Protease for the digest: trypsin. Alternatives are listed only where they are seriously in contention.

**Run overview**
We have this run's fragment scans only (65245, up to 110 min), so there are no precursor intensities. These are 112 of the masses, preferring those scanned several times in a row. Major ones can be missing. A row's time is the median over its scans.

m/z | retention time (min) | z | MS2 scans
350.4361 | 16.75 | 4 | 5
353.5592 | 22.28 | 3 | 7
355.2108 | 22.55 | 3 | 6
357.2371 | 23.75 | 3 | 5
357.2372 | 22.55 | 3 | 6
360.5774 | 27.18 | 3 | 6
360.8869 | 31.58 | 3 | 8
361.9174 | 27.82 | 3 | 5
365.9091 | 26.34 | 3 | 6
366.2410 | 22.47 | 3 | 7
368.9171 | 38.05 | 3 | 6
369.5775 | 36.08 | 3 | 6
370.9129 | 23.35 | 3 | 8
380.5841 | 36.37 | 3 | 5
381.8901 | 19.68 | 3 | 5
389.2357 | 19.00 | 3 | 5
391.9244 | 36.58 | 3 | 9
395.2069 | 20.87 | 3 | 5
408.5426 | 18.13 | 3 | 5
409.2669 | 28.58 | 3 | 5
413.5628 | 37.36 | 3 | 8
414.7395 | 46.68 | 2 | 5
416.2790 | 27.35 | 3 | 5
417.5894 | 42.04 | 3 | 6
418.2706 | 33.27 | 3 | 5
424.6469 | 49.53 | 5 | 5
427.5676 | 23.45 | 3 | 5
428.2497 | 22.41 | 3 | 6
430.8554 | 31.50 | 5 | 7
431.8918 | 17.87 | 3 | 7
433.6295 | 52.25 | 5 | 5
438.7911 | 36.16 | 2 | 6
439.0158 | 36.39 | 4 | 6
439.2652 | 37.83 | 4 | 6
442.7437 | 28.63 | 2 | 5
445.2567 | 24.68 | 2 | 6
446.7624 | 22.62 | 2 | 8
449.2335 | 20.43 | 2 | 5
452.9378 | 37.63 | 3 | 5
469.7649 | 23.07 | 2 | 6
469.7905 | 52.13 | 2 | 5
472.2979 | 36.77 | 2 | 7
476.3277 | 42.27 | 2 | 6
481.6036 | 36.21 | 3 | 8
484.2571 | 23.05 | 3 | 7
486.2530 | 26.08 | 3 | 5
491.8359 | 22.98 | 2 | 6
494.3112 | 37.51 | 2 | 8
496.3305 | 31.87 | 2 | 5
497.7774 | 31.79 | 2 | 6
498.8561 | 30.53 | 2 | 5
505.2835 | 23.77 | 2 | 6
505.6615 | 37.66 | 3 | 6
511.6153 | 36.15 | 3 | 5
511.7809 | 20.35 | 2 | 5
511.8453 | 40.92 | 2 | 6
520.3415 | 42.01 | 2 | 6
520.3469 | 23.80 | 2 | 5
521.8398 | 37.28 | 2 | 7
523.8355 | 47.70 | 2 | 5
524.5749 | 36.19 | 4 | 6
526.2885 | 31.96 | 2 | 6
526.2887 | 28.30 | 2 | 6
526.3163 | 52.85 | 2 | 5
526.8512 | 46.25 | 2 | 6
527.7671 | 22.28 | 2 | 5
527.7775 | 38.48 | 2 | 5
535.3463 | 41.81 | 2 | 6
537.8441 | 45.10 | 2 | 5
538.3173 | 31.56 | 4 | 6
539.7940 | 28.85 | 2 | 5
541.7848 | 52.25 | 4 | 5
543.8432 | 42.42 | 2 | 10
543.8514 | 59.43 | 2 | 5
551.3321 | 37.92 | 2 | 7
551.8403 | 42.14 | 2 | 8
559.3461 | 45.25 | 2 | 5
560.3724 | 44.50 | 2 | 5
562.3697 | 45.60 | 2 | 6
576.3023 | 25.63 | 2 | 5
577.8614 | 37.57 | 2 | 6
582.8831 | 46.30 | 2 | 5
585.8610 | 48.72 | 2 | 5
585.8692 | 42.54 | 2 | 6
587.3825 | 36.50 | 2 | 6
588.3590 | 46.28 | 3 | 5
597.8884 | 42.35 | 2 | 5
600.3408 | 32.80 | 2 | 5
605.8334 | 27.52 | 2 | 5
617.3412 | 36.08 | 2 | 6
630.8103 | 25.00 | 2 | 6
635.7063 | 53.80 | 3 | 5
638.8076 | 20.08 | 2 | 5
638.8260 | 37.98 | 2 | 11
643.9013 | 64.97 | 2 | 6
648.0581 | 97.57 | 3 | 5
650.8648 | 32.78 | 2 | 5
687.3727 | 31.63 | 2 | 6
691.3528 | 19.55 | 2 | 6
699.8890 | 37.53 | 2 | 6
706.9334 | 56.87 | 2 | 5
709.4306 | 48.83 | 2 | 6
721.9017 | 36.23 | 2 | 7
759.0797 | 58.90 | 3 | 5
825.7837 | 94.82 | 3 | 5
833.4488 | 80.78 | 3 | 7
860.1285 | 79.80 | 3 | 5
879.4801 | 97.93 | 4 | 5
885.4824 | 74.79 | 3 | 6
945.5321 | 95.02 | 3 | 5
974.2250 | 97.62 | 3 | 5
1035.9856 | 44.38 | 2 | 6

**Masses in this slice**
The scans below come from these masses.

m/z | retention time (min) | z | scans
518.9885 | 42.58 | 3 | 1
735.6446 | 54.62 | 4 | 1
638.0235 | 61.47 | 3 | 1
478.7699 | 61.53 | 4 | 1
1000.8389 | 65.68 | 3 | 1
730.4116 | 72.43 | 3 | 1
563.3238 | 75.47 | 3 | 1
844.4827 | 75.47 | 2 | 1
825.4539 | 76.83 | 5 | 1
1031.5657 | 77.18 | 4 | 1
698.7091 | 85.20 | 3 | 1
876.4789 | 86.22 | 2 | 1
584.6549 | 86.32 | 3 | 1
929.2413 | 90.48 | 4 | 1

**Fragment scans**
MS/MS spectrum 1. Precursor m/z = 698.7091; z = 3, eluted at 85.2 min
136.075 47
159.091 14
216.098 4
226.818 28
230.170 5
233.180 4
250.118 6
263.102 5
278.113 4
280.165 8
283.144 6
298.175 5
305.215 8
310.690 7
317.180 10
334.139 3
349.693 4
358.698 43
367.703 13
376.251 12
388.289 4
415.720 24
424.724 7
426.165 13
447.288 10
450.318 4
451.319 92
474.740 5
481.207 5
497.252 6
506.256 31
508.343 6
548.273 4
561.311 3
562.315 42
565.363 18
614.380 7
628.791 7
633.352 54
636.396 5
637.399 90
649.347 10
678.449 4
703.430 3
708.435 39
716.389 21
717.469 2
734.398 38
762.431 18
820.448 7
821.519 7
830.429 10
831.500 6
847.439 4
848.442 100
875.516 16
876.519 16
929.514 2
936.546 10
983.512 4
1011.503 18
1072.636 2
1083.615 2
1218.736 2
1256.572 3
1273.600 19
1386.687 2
Top hit: (+304.21)-AADATNYFDLAWK(+304.21) [99%]
Annotation: 136.075 -> Y immonium, 159.091 -> W immonium, 216.098 -> int(TN), 250.118 -> int(NY-CO), 263.102 -> int(FD), 278.113 -> int(NY), 305.215 -> cleaved tag, 310.690 -> y2-NH3++, 376.251 -> b1+, 426.165 -> int(YFD), 447.288 -> b2+, 451.319 -> y1+, 562.315 -> b3+, 633.352 -> b4+, 637.399 -> y2+, 708.435 -> y3+, 716.389 -> b5-H2O+, 734.398 -> b5+, 820.448 -> a6+, 821.519 -> y4+, 830.429 -> b6-H2O+, 848.442 -> b6+, 936.546 -> y5+, 983.512 -> a7+, 1011.503 -> b7+, 1083.615 -> y6+, 1256.572 -> b9-NH3+, 1273.600 -> b9+, 1386.687 -> b10+

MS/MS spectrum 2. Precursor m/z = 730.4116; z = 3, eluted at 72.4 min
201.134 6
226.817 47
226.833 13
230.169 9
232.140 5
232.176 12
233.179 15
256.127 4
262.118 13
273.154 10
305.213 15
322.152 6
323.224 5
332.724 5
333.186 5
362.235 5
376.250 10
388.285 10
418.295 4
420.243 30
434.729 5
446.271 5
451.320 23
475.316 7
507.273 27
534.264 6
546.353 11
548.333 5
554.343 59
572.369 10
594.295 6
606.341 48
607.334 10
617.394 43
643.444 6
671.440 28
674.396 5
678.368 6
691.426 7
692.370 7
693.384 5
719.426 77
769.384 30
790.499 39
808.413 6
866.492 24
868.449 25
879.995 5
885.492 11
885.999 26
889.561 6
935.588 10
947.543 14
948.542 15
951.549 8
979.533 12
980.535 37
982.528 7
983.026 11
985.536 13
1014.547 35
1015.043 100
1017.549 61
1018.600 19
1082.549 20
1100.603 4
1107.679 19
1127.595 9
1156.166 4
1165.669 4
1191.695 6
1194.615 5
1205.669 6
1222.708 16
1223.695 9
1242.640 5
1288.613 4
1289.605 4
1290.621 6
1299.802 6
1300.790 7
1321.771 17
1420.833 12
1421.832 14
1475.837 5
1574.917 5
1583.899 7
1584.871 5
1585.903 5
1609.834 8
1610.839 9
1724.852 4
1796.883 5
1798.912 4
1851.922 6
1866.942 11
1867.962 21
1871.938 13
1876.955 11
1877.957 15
Top hit: (+304.21)-DWYVVDATGK(+304.21)TLGR [99%]
Annotation: 232.140 -> y2+, 305.213 -> cleaved tag, 420.243 -> b1+, 446.271 -> y4+, 554.343 -> y8++, 769.384 -> b3+, 868.449 -> b4+, 885.492 -> y13++, 935.588 -> y6+, 979.533 -> b12++, 1082.549 -> b6+, 1107.679 -> y8+, 1205.669 -> y9-NH3+, 1222.708 -> y9+, 1321.771 -> y10+, 1420.833 -> y11+, 1421.832 -> y11+ M+1, 1583.899 -> y12+

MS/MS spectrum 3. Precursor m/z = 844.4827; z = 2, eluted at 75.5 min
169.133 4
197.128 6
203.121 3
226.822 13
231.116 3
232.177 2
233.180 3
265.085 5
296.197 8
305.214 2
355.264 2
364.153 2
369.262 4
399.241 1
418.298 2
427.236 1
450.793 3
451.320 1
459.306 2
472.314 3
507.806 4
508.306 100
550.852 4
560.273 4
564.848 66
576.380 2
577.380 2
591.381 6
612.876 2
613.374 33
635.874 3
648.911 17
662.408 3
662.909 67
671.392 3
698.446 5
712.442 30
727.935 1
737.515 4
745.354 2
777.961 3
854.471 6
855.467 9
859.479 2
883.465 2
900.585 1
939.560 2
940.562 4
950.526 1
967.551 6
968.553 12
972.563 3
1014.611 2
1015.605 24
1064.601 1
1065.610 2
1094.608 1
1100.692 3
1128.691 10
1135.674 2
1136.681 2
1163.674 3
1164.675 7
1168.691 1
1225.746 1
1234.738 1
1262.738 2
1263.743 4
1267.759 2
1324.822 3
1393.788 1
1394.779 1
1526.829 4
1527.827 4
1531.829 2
Top hit: (+304.21)-K(+304.21)YDIPVVMD [99%]
Annotation: 169.133 -> int(PV-CO), 197.128 -> int(PV), 203.121 -> int(VM-CO), 231.116 -> int(VM), 265.085 -> y2+, 296.197 -> int(PVV), 305.214 -> cleaved tag, 364.153 -> y3+, 427.236 -> int(PVVM), 560.273 -> y5+, 564.848 -> b4++, 613.374 -> b5++, 662.909 -> b6++, 712.442 -> b7++, 737.515 -> b1+, 777.961 -> b8++, 900.585 -> b2+, 1015.605 -> b3+, 1100.692 -> a4+, 1128.691 -> b4+, 1225.746 -> b5+

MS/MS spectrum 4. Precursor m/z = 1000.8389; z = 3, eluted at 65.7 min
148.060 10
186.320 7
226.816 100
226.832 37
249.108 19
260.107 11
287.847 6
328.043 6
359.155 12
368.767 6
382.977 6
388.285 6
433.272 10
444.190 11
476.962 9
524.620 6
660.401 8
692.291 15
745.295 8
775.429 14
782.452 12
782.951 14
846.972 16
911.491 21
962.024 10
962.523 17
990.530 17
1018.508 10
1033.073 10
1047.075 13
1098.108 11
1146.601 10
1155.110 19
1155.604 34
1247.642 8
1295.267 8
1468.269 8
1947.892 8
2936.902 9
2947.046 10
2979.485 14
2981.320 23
Top hit: (+304.21)-QQVDQDLK(+304.21)EETGITDPSMQTE [99%]
Annotation: 148.060 -> y1+, 249.108 -> y2+, 359.155 -> y3-H2O+, 433.272 -> b1+, 444.190 -> int(PSMQ), 660.401 -> b3+, 692.291 -> y6+, 775.429 -> b4+, 782.452 -> b8++, 782.951 -> b8++ M+1, 846.972 -> b9++, 911.491 -> b10++, 962.024 -> b11++, 962.523 -> b11++ M+1, 990.530 -> b12++, 1018.508 -> b6+, 1047.075 -> b13++, 1146.601 -> b15-NH3++, 1155.110 -> b15++, 1155.604 -> b15++ M+1

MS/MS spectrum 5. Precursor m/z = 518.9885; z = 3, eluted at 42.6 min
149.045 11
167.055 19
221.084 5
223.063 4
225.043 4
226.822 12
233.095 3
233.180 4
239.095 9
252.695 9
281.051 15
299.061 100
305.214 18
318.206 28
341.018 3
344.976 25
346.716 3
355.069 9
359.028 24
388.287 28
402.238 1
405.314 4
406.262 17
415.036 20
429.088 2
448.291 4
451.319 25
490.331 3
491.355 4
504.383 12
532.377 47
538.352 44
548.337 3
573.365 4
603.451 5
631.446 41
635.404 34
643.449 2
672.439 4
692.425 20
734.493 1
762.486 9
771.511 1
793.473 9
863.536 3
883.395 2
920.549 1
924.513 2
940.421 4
Top hit: K(+304.21)VVMTGPSK(+304.21) [95%]
Annotation: 233.095 -> int(MT), 305.214 -> cleaved tag, 318.206 -> y3++, 346.716 -> y4++, 405.314 -> a1+, 451.319 -> y1+, 504.383 -> a2+, 532.377 -> b2+, 538.352 -> y2+, 603.451 -> a3+, 631.446 -> b3+, 635.404 -> y3+, 692.425 -> y4+, 734.493 -> a4+, 762.486 -> b4+, 793.473 -> y5+, 863.536 -> b5+, 920.549 -> b6+, 924.513 -> y6+

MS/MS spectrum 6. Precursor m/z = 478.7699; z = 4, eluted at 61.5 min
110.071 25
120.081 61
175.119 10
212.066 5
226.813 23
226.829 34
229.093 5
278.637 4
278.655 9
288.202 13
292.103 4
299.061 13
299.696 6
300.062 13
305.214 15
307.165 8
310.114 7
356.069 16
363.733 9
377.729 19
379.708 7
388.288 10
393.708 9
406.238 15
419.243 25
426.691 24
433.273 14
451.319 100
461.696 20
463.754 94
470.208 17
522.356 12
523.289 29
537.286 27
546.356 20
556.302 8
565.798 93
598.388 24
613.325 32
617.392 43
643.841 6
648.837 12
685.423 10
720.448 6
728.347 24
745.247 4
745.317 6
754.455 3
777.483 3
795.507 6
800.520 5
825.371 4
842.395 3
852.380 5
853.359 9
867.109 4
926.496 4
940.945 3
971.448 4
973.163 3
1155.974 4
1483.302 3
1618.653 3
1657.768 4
Top hit: (+304.21)-QLAHGDFGPSFK(+304.21) [99%]
Annotation: 110.071 -> H immonium, 120.081 -> F immonium, 299.696 -> y2++, 305.214 -> cleaved tag, 310.114 -> int(HGD), 377.729 -> b4++, 406.238 -> b5++, 433.273 -> b1+, 451.319 -> y1+, 463.754 -> b6++, 537.286 -> b7++, 546.356 -> b2+, 565.798 -> b8++, 598.388 -> y2+, 617.392 -> b3+, 648.837 -> b10-H2O++, 685.423 -> y3+, 754.455 -> b4+, 926.496 -> b6+

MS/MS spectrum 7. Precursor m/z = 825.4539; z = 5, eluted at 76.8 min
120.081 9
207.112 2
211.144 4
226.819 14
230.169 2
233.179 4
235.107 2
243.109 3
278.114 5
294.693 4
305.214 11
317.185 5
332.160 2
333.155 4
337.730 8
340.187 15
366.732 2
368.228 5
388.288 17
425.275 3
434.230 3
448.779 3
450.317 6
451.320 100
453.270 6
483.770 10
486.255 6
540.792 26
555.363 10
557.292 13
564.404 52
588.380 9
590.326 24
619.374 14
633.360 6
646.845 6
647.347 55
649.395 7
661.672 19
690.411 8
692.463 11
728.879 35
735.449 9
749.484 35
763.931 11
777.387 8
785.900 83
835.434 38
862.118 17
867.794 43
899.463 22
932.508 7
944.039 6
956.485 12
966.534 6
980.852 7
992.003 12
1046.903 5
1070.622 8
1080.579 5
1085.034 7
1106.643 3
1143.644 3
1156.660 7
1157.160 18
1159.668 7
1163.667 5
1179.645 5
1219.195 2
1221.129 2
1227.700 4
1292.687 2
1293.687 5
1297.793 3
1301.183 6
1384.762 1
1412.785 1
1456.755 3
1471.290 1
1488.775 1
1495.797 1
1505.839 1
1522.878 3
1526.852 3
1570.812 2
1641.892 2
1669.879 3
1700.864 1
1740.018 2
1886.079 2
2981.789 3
Top hit: (+304.21)-RGDYAVNVNYNVQNAGEK(+304.21)PLEISSFGQLK(+304.21) [99%]
Annotation: 120.081 -> F immonium, 207.112 -> int(YA-CO), 211.144 -> int(PL), 235.107 -> int(YA), 243.109 -> int(QN), 278.114 -> int(NY), 305.214 -> cleaved tag, 317.185 -> b3++, 333.155 -> int(FGQ), 340.187 -> int(PLE), 366.732 -> y4-NH3++, 448.779 -> y5++, 451.320 -> y1+, 453.270 -> int(PLEI), 483.770 -> b6++, 540.792 -> b7++, 564.404 -> y2+, 590.326 -> b8++, 619.374 -> int(GEK(+304.21)), 633.360 -> b3+, 647.347 -> b9++, 690.411 -> int(AGEK(+304.21)), 692.463 -> y3+, 728.879 -> b10++, 749.484 -> y4+, 777.387 -> b11-NH3++, 785.900 -> b11++, 835.434 -> b12++, 867.794 -> b18+++, 899.463 -> b13++, 956.485 -> b14++, 966.534 -> b6+, 980.852 -> b21+++, 992.003 -> b15++, 1070.622 -> y7+, 1080.579 -> b7+, 1085.034 -> b17++, 1106.643 -> y15++, 1163.667 -> y16++, 1179.645 -> b8+, 1227.700 -> y17++, 1293.687 -> b9+, 1301.183 -> b18++, 1456.755 -> b10+, 1522.878 -> y11+

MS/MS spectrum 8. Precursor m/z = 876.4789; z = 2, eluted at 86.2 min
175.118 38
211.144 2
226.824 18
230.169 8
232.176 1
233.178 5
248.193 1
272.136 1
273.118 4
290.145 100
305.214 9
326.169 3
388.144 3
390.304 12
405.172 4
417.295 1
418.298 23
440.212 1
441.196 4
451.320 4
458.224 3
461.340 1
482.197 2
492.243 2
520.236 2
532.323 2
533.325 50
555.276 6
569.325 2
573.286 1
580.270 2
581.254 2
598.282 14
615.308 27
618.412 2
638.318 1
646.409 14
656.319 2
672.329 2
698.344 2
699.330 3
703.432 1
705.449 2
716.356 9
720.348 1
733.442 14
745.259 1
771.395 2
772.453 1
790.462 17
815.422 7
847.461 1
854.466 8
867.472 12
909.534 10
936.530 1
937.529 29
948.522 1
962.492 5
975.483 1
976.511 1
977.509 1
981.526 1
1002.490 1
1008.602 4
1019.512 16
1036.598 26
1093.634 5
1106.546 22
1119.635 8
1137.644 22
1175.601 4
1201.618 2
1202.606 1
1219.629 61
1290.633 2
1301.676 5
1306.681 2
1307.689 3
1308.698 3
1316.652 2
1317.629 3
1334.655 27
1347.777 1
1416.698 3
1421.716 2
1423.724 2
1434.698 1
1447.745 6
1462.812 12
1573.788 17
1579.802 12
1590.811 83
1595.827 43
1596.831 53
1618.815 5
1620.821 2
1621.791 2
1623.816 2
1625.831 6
Top hit: (+304.21)-LDLSGFVTPLDDR [99%]
Annotation: 175.118 -> y1+, 211.144 -> int(PL), 272.136 -> y2-H2O+, 273.118 -> y2-NH3+, 290.145 -> y2+, 305.214 -> cleaved tag, 326.169 -> int(PLD), 388.144 -> y3-NH3+, 390.304 -> a1+, 405.172 -> y3+, 418.298 -> b1+, 441.196 -> int(PLDD), 533.325 -> b2+, 598.282 -> y5-NH3+, 615.308 -> y5+, 618.412 -> a3+, 646.409 -> b3+, 698.344 -> y6-H2O+, 699.330 -> y6-NH3+, 705.449 -> a4+, 716.356 -> y6+, 733.442 -> b4+, 772.453 -> b5-H2O+, 790.462 -> b5+, 815.422 -> y7+, 867.472 -> precursor-H2O++, 909.534 -> a6+, 937.529 -> b6+, 962.492 -> y8+, 1002.490 -> y9-NH3+, 1008.602 -> a7+, 1019.512 -> y9+, 1036.598 -> b7+, 1106.546 -> y10+, 1119.635 -> b8-H2O+, 1137.644 -> b8+, 1201.618 -> y11-H2O+, 1202.606 -> y11-NH3+, 1219.629 -> y11+, 1316.652 -> y12-H2O+, 1317.629 -> y12-NH3+, 1334.655 -> y12+, 1347.777 -> b10+, 1462.812 -> b11+

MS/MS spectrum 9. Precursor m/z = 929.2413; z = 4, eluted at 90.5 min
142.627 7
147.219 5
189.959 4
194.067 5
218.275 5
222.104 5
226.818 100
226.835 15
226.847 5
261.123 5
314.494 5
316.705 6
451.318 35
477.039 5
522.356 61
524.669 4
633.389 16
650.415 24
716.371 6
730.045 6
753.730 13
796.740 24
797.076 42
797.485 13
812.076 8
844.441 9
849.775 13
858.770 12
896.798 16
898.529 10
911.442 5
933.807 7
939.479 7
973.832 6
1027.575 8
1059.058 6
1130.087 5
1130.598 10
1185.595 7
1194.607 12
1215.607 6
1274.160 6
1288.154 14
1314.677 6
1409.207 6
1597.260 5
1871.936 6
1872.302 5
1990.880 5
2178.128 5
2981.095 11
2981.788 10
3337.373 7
Top hit: unidentified

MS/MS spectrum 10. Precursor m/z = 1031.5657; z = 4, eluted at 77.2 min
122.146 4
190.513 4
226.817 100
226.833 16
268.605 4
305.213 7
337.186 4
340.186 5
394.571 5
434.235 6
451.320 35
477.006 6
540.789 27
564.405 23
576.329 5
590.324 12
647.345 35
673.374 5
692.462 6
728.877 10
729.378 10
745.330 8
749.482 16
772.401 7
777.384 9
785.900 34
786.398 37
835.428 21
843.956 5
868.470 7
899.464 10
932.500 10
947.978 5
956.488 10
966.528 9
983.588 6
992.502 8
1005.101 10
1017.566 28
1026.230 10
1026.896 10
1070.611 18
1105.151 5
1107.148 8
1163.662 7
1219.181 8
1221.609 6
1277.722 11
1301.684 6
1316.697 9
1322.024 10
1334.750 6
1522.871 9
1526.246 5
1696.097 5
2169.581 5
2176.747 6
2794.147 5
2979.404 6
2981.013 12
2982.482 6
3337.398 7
The same neutral mass as scan 7, in a different charge state and at about the same time. The peaks in common include that scan's b14++, y1+, y2+, y3+, y4+, y7+, y11+ and y16++.
Top hit: (+304.21)-RGDYAVNVNYNVQNAGEK(+304.21)PLEISSFGQLK(+304.21) [99%]
Annotation: 305.213 -> cleaved tag, 340.186 -> int(PLE), 434.235 -> b5++, 451.320 -> y1+, 540.789 -> b7++, 564.405 -> y2+, 590.324 -> b8++, 647.345 -> b9++, 692.462 -> y3+, 728.877 -> b10++, 729.378 -> b10++ M+1, 749.482 -> y4+, 777.384 -> b11-NH3++, 785.900 -> b11++, 786.398 -> b11++ M+1, 835.428 -> b12++, 899.464 -> b13++, 947.978 -> b14-NH3++, 956.488 -> b14++, 966.528 -> b6+, 983.588 -> y6+, 1070.611 -> y7+, 1163.662 -> y16++, 1219.181 -> y17-NH3++, 1522.871 -> y11+

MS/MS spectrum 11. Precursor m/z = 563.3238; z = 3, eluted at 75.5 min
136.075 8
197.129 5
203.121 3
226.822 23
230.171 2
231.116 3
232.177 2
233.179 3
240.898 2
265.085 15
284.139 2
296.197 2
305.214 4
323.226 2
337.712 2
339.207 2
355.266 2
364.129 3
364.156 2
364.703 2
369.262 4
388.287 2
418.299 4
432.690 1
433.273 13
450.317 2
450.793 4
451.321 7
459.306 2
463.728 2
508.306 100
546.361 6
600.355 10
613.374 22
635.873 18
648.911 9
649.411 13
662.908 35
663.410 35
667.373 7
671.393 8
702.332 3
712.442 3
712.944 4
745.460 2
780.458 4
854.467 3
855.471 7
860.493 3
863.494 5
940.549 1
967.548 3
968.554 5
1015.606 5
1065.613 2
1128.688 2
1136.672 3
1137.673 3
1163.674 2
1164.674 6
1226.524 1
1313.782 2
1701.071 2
Same neutral mass as scan 3, at another charge and at about the same time. Recurring here: that scan's b3+, b4+, b5++, b6++, b7++, y2+ and y3+.
Top hit: (+304.21)-K(+304.21)YDIPVVMD [99%]
Annotation: 136.075 -> Y immonium, 197.129 -> int(PV), 203.121 -> int(VM-CO), 231.116 -> int(VM), 265.085 -> y2+, 296.197 -> int(PVV), 305.214 -> cleaved tag, 364.156 -> y3+, 369.262 -> b1++, 450.793 -> b2++, 508.306 -> b3++, 613.374 -> b5++, 662.908 -> b6++, 663.410 -> b6++ M+1, 712.442 -> b7++, 712.944 -> b7++ M+1, 1015.606 -> b3+, 1128.688 -> b4+

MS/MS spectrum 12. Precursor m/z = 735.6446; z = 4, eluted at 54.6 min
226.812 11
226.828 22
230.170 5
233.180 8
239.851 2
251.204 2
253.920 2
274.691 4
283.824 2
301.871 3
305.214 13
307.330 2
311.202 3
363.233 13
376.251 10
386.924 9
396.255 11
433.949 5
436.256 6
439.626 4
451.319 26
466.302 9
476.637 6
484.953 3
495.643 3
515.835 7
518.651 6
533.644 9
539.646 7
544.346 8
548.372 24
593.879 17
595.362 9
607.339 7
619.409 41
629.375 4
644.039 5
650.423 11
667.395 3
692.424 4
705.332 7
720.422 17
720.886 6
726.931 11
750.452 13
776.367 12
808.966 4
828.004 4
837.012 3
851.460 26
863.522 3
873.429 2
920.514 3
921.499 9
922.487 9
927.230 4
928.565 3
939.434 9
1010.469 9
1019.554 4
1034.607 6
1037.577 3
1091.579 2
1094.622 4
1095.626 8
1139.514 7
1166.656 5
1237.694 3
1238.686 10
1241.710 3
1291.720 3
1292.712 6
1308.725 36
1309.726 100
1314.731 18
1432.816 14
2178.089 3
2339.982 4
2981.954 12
Top hit: (+304.21)-GK(+304.21)HVGVLQGSTQEAYANETWR [99%]
Annotation: 305.214 -> cleaved tag, 311.202 -> b3+++, 363.233 -> b5+++, 396.255 -> b6+++, 433.949 -> b7+++, 466.302 -> b3++, 476.637 -> b8+++, 495.643 -> b9+++, 515.835 -> b4++, 544.346 -> b5++, 593.879 -> b6++, 644.039 -> b13+++, 650.423 -> b7++, 705.332 -> y5+, 776.367 -> y6+, 828.004 -> b11-H2O++, 837.012 -> b11++, 922.487 -> b20+++, 939.434 -> y7+, 1010.469 -> y8+, 1139.514 -> y9+

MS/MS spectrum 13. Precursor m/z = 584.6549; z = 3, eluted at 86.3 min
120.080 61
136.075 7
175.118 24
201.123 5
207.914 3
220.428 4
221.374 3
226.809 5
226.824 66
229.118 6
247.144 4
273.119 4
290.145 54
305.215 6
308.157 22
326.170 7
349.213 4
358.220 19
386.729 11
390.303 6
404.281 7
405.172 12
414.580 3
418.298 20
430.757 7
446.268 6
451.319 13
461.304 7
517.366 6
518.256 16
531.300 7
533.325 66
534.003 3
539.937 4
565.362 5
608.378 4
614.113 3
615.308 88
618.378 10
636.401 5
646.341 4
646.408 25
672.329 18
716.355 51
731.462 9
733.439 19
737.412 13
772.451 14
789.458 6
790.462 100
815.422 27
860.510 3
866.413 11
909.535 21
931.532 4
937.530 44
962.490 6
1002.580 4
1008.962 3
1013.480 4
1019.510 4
The same neutral mass as scan 8, in a different charge state and at about the same time. The peaks in common include that scan's y1+, y2+, y3+, y5+, y6+, y7+, y8+ and y9+.
Top hit: (+304.21)-LDLSGFVTPLDDR [99%]
Annotation: 120.080 -> F immonium, 175.118 -> y1+, 201.123 -> int(LS), 229.118 -> int(DL), 247.144 -> int(FV), 273.119 -> y2-NH3+, 290.145 -> y2+, 305.215 -> cleaved tag, 308.157 -> y5++, 326.170 -> int(PLD), 390.303 -> a1+, 405.172 -> y3+, 418.298 -> b1+, 518.256 -> y4+, 533.325 -> b2+, 615.308 -> y5+, 646.408 -> b3+, 716.355 -> y6+, 733.439 -> b4+, 772.451 -> b5-H2O+, 790.462 -> b5+, 815.422 -> y7+, 909.535 -> a6+, 937.530 -> b6+, 962.490 -> y8+, 1019.510 -> y9+
Probably co-isolated: (+304.21)-IAELEAALANK(+304.21) (3+), giving 451.319 -> y1+, 565.362 -> y2+, 618.378 -> b3+, 636.401 -> y3+, 731.462 -> b4+, 1002.580 -> b7+

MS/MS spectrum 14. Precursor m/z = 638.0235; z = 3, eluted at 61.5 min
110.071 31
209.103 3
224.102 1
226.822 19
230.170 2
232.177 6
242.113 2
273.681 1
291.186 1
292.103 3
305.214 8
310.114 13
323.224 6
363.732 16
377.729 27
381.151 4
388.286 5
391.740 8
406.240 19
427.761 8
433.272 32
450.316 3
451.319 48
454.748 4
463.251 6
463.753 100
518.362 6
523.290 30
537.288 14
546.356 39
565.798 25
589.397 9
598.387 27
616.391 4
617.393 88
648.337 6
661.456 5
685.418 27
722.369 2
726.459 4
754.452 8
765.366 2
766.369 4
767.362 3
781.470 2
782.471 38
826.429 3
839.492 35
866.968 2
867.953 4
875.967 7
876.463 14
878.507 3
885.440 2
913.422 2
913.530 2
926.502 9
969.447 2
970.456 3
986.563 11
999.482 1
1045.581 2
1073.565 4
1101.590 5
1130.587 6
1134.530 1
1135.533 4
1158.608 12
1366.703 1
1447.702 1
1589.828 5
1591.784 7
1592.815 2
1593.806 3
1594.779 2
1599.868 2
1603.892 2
Same neutral mass as scan 6, at another charge and at about the same time. Recurring here: scan 6's b5++, b6+, b6++, b7++, b8++, y1+, y2+ and y3+.
Top hit: (+304.21)-QLAHGDFGPSFK(+304.21) [99%]
Annotation: 110.071 -> H immonium, 209.103 -> int(AH), 224.102 -> int(GPS-H2O), 242.113 -> int(GPS), 291.186 -> y2-NH3++, 305.214 -> cleaved tag, 310.114 -> int(HGD), 377.729 -> b4++, 381.151 -> int(AHGD), 391.740 -> y4++, 406.240 -> b5++, 433.272 -> b1+, 451.319 -> y1+, 454.748 -> b6-H2O++, 463.753 -> b6++, 518.362 -> a2+, 537.288 -> b7++, 546.356 -> b2+, 565.798 -> b8++, 589.397 -> a3+, 598.387 -> y2+, 617.393 -> b3+, 648.337 -> y9++, 685.418 -> y3+, 722.369 -> b11-H2O++, 726.459 -> a4+, 754.452 -> b4+, 782.471 -> y4+, 839.492 -> y5+, 926.502 -> b6+, 986.563 -> y6+, 1073.565 -> b7+, 1101.590 -> y7+, 1130.587 -> b8+, 1158.608 -> y8+, 1366.703 -> y10+

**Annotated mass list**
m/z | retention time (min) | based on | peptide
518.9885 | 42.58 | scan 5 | K(+304.21)VVMTGPSK(+304.21)
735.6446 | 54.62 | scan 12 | (+304.21)-GK(+304.21)HVGVLQGSTQEAYANETWR
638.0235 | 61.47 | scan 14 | (+304.21)-QLAHGDFGPSFK(+304.21)
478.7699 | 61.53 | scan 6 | (+304.21)-QLAHGDFGPSFK(+304.21)
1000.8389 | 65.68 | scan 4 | (+304.21)-QQVDQDLK(+304.21)EETGITDPSMQTE
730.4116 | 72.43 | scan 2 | (+304.21)-DWYVVDATGK(+304.21)TLGR
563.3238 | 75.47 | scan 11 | (+304.21)-K(+304.21)YDIPVVMD
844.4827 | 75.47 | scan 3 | (+304.21)-K(+304.21)YDIPVVMD
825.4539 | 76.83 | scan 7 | (+304.21)-RGDYAVNVNYNVQNAGEK(+304.21)PLEISSFGQLK(+304.21)
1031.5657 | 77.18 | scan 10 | (+304.21)-RGDYAVNVNYNVQNAGEK(+304.21)PLEISSFGQLK(+304.21)
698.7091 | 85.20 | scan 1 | (+304.21)-AADATNYFDLAWK(+304.21)
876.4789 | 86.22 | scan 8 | (+304.21)-LDLSGFVTPLDDR
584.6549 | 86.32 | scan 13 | (+304.21)-LDLSGFVTPLDDR
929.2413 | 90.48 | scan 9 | unknown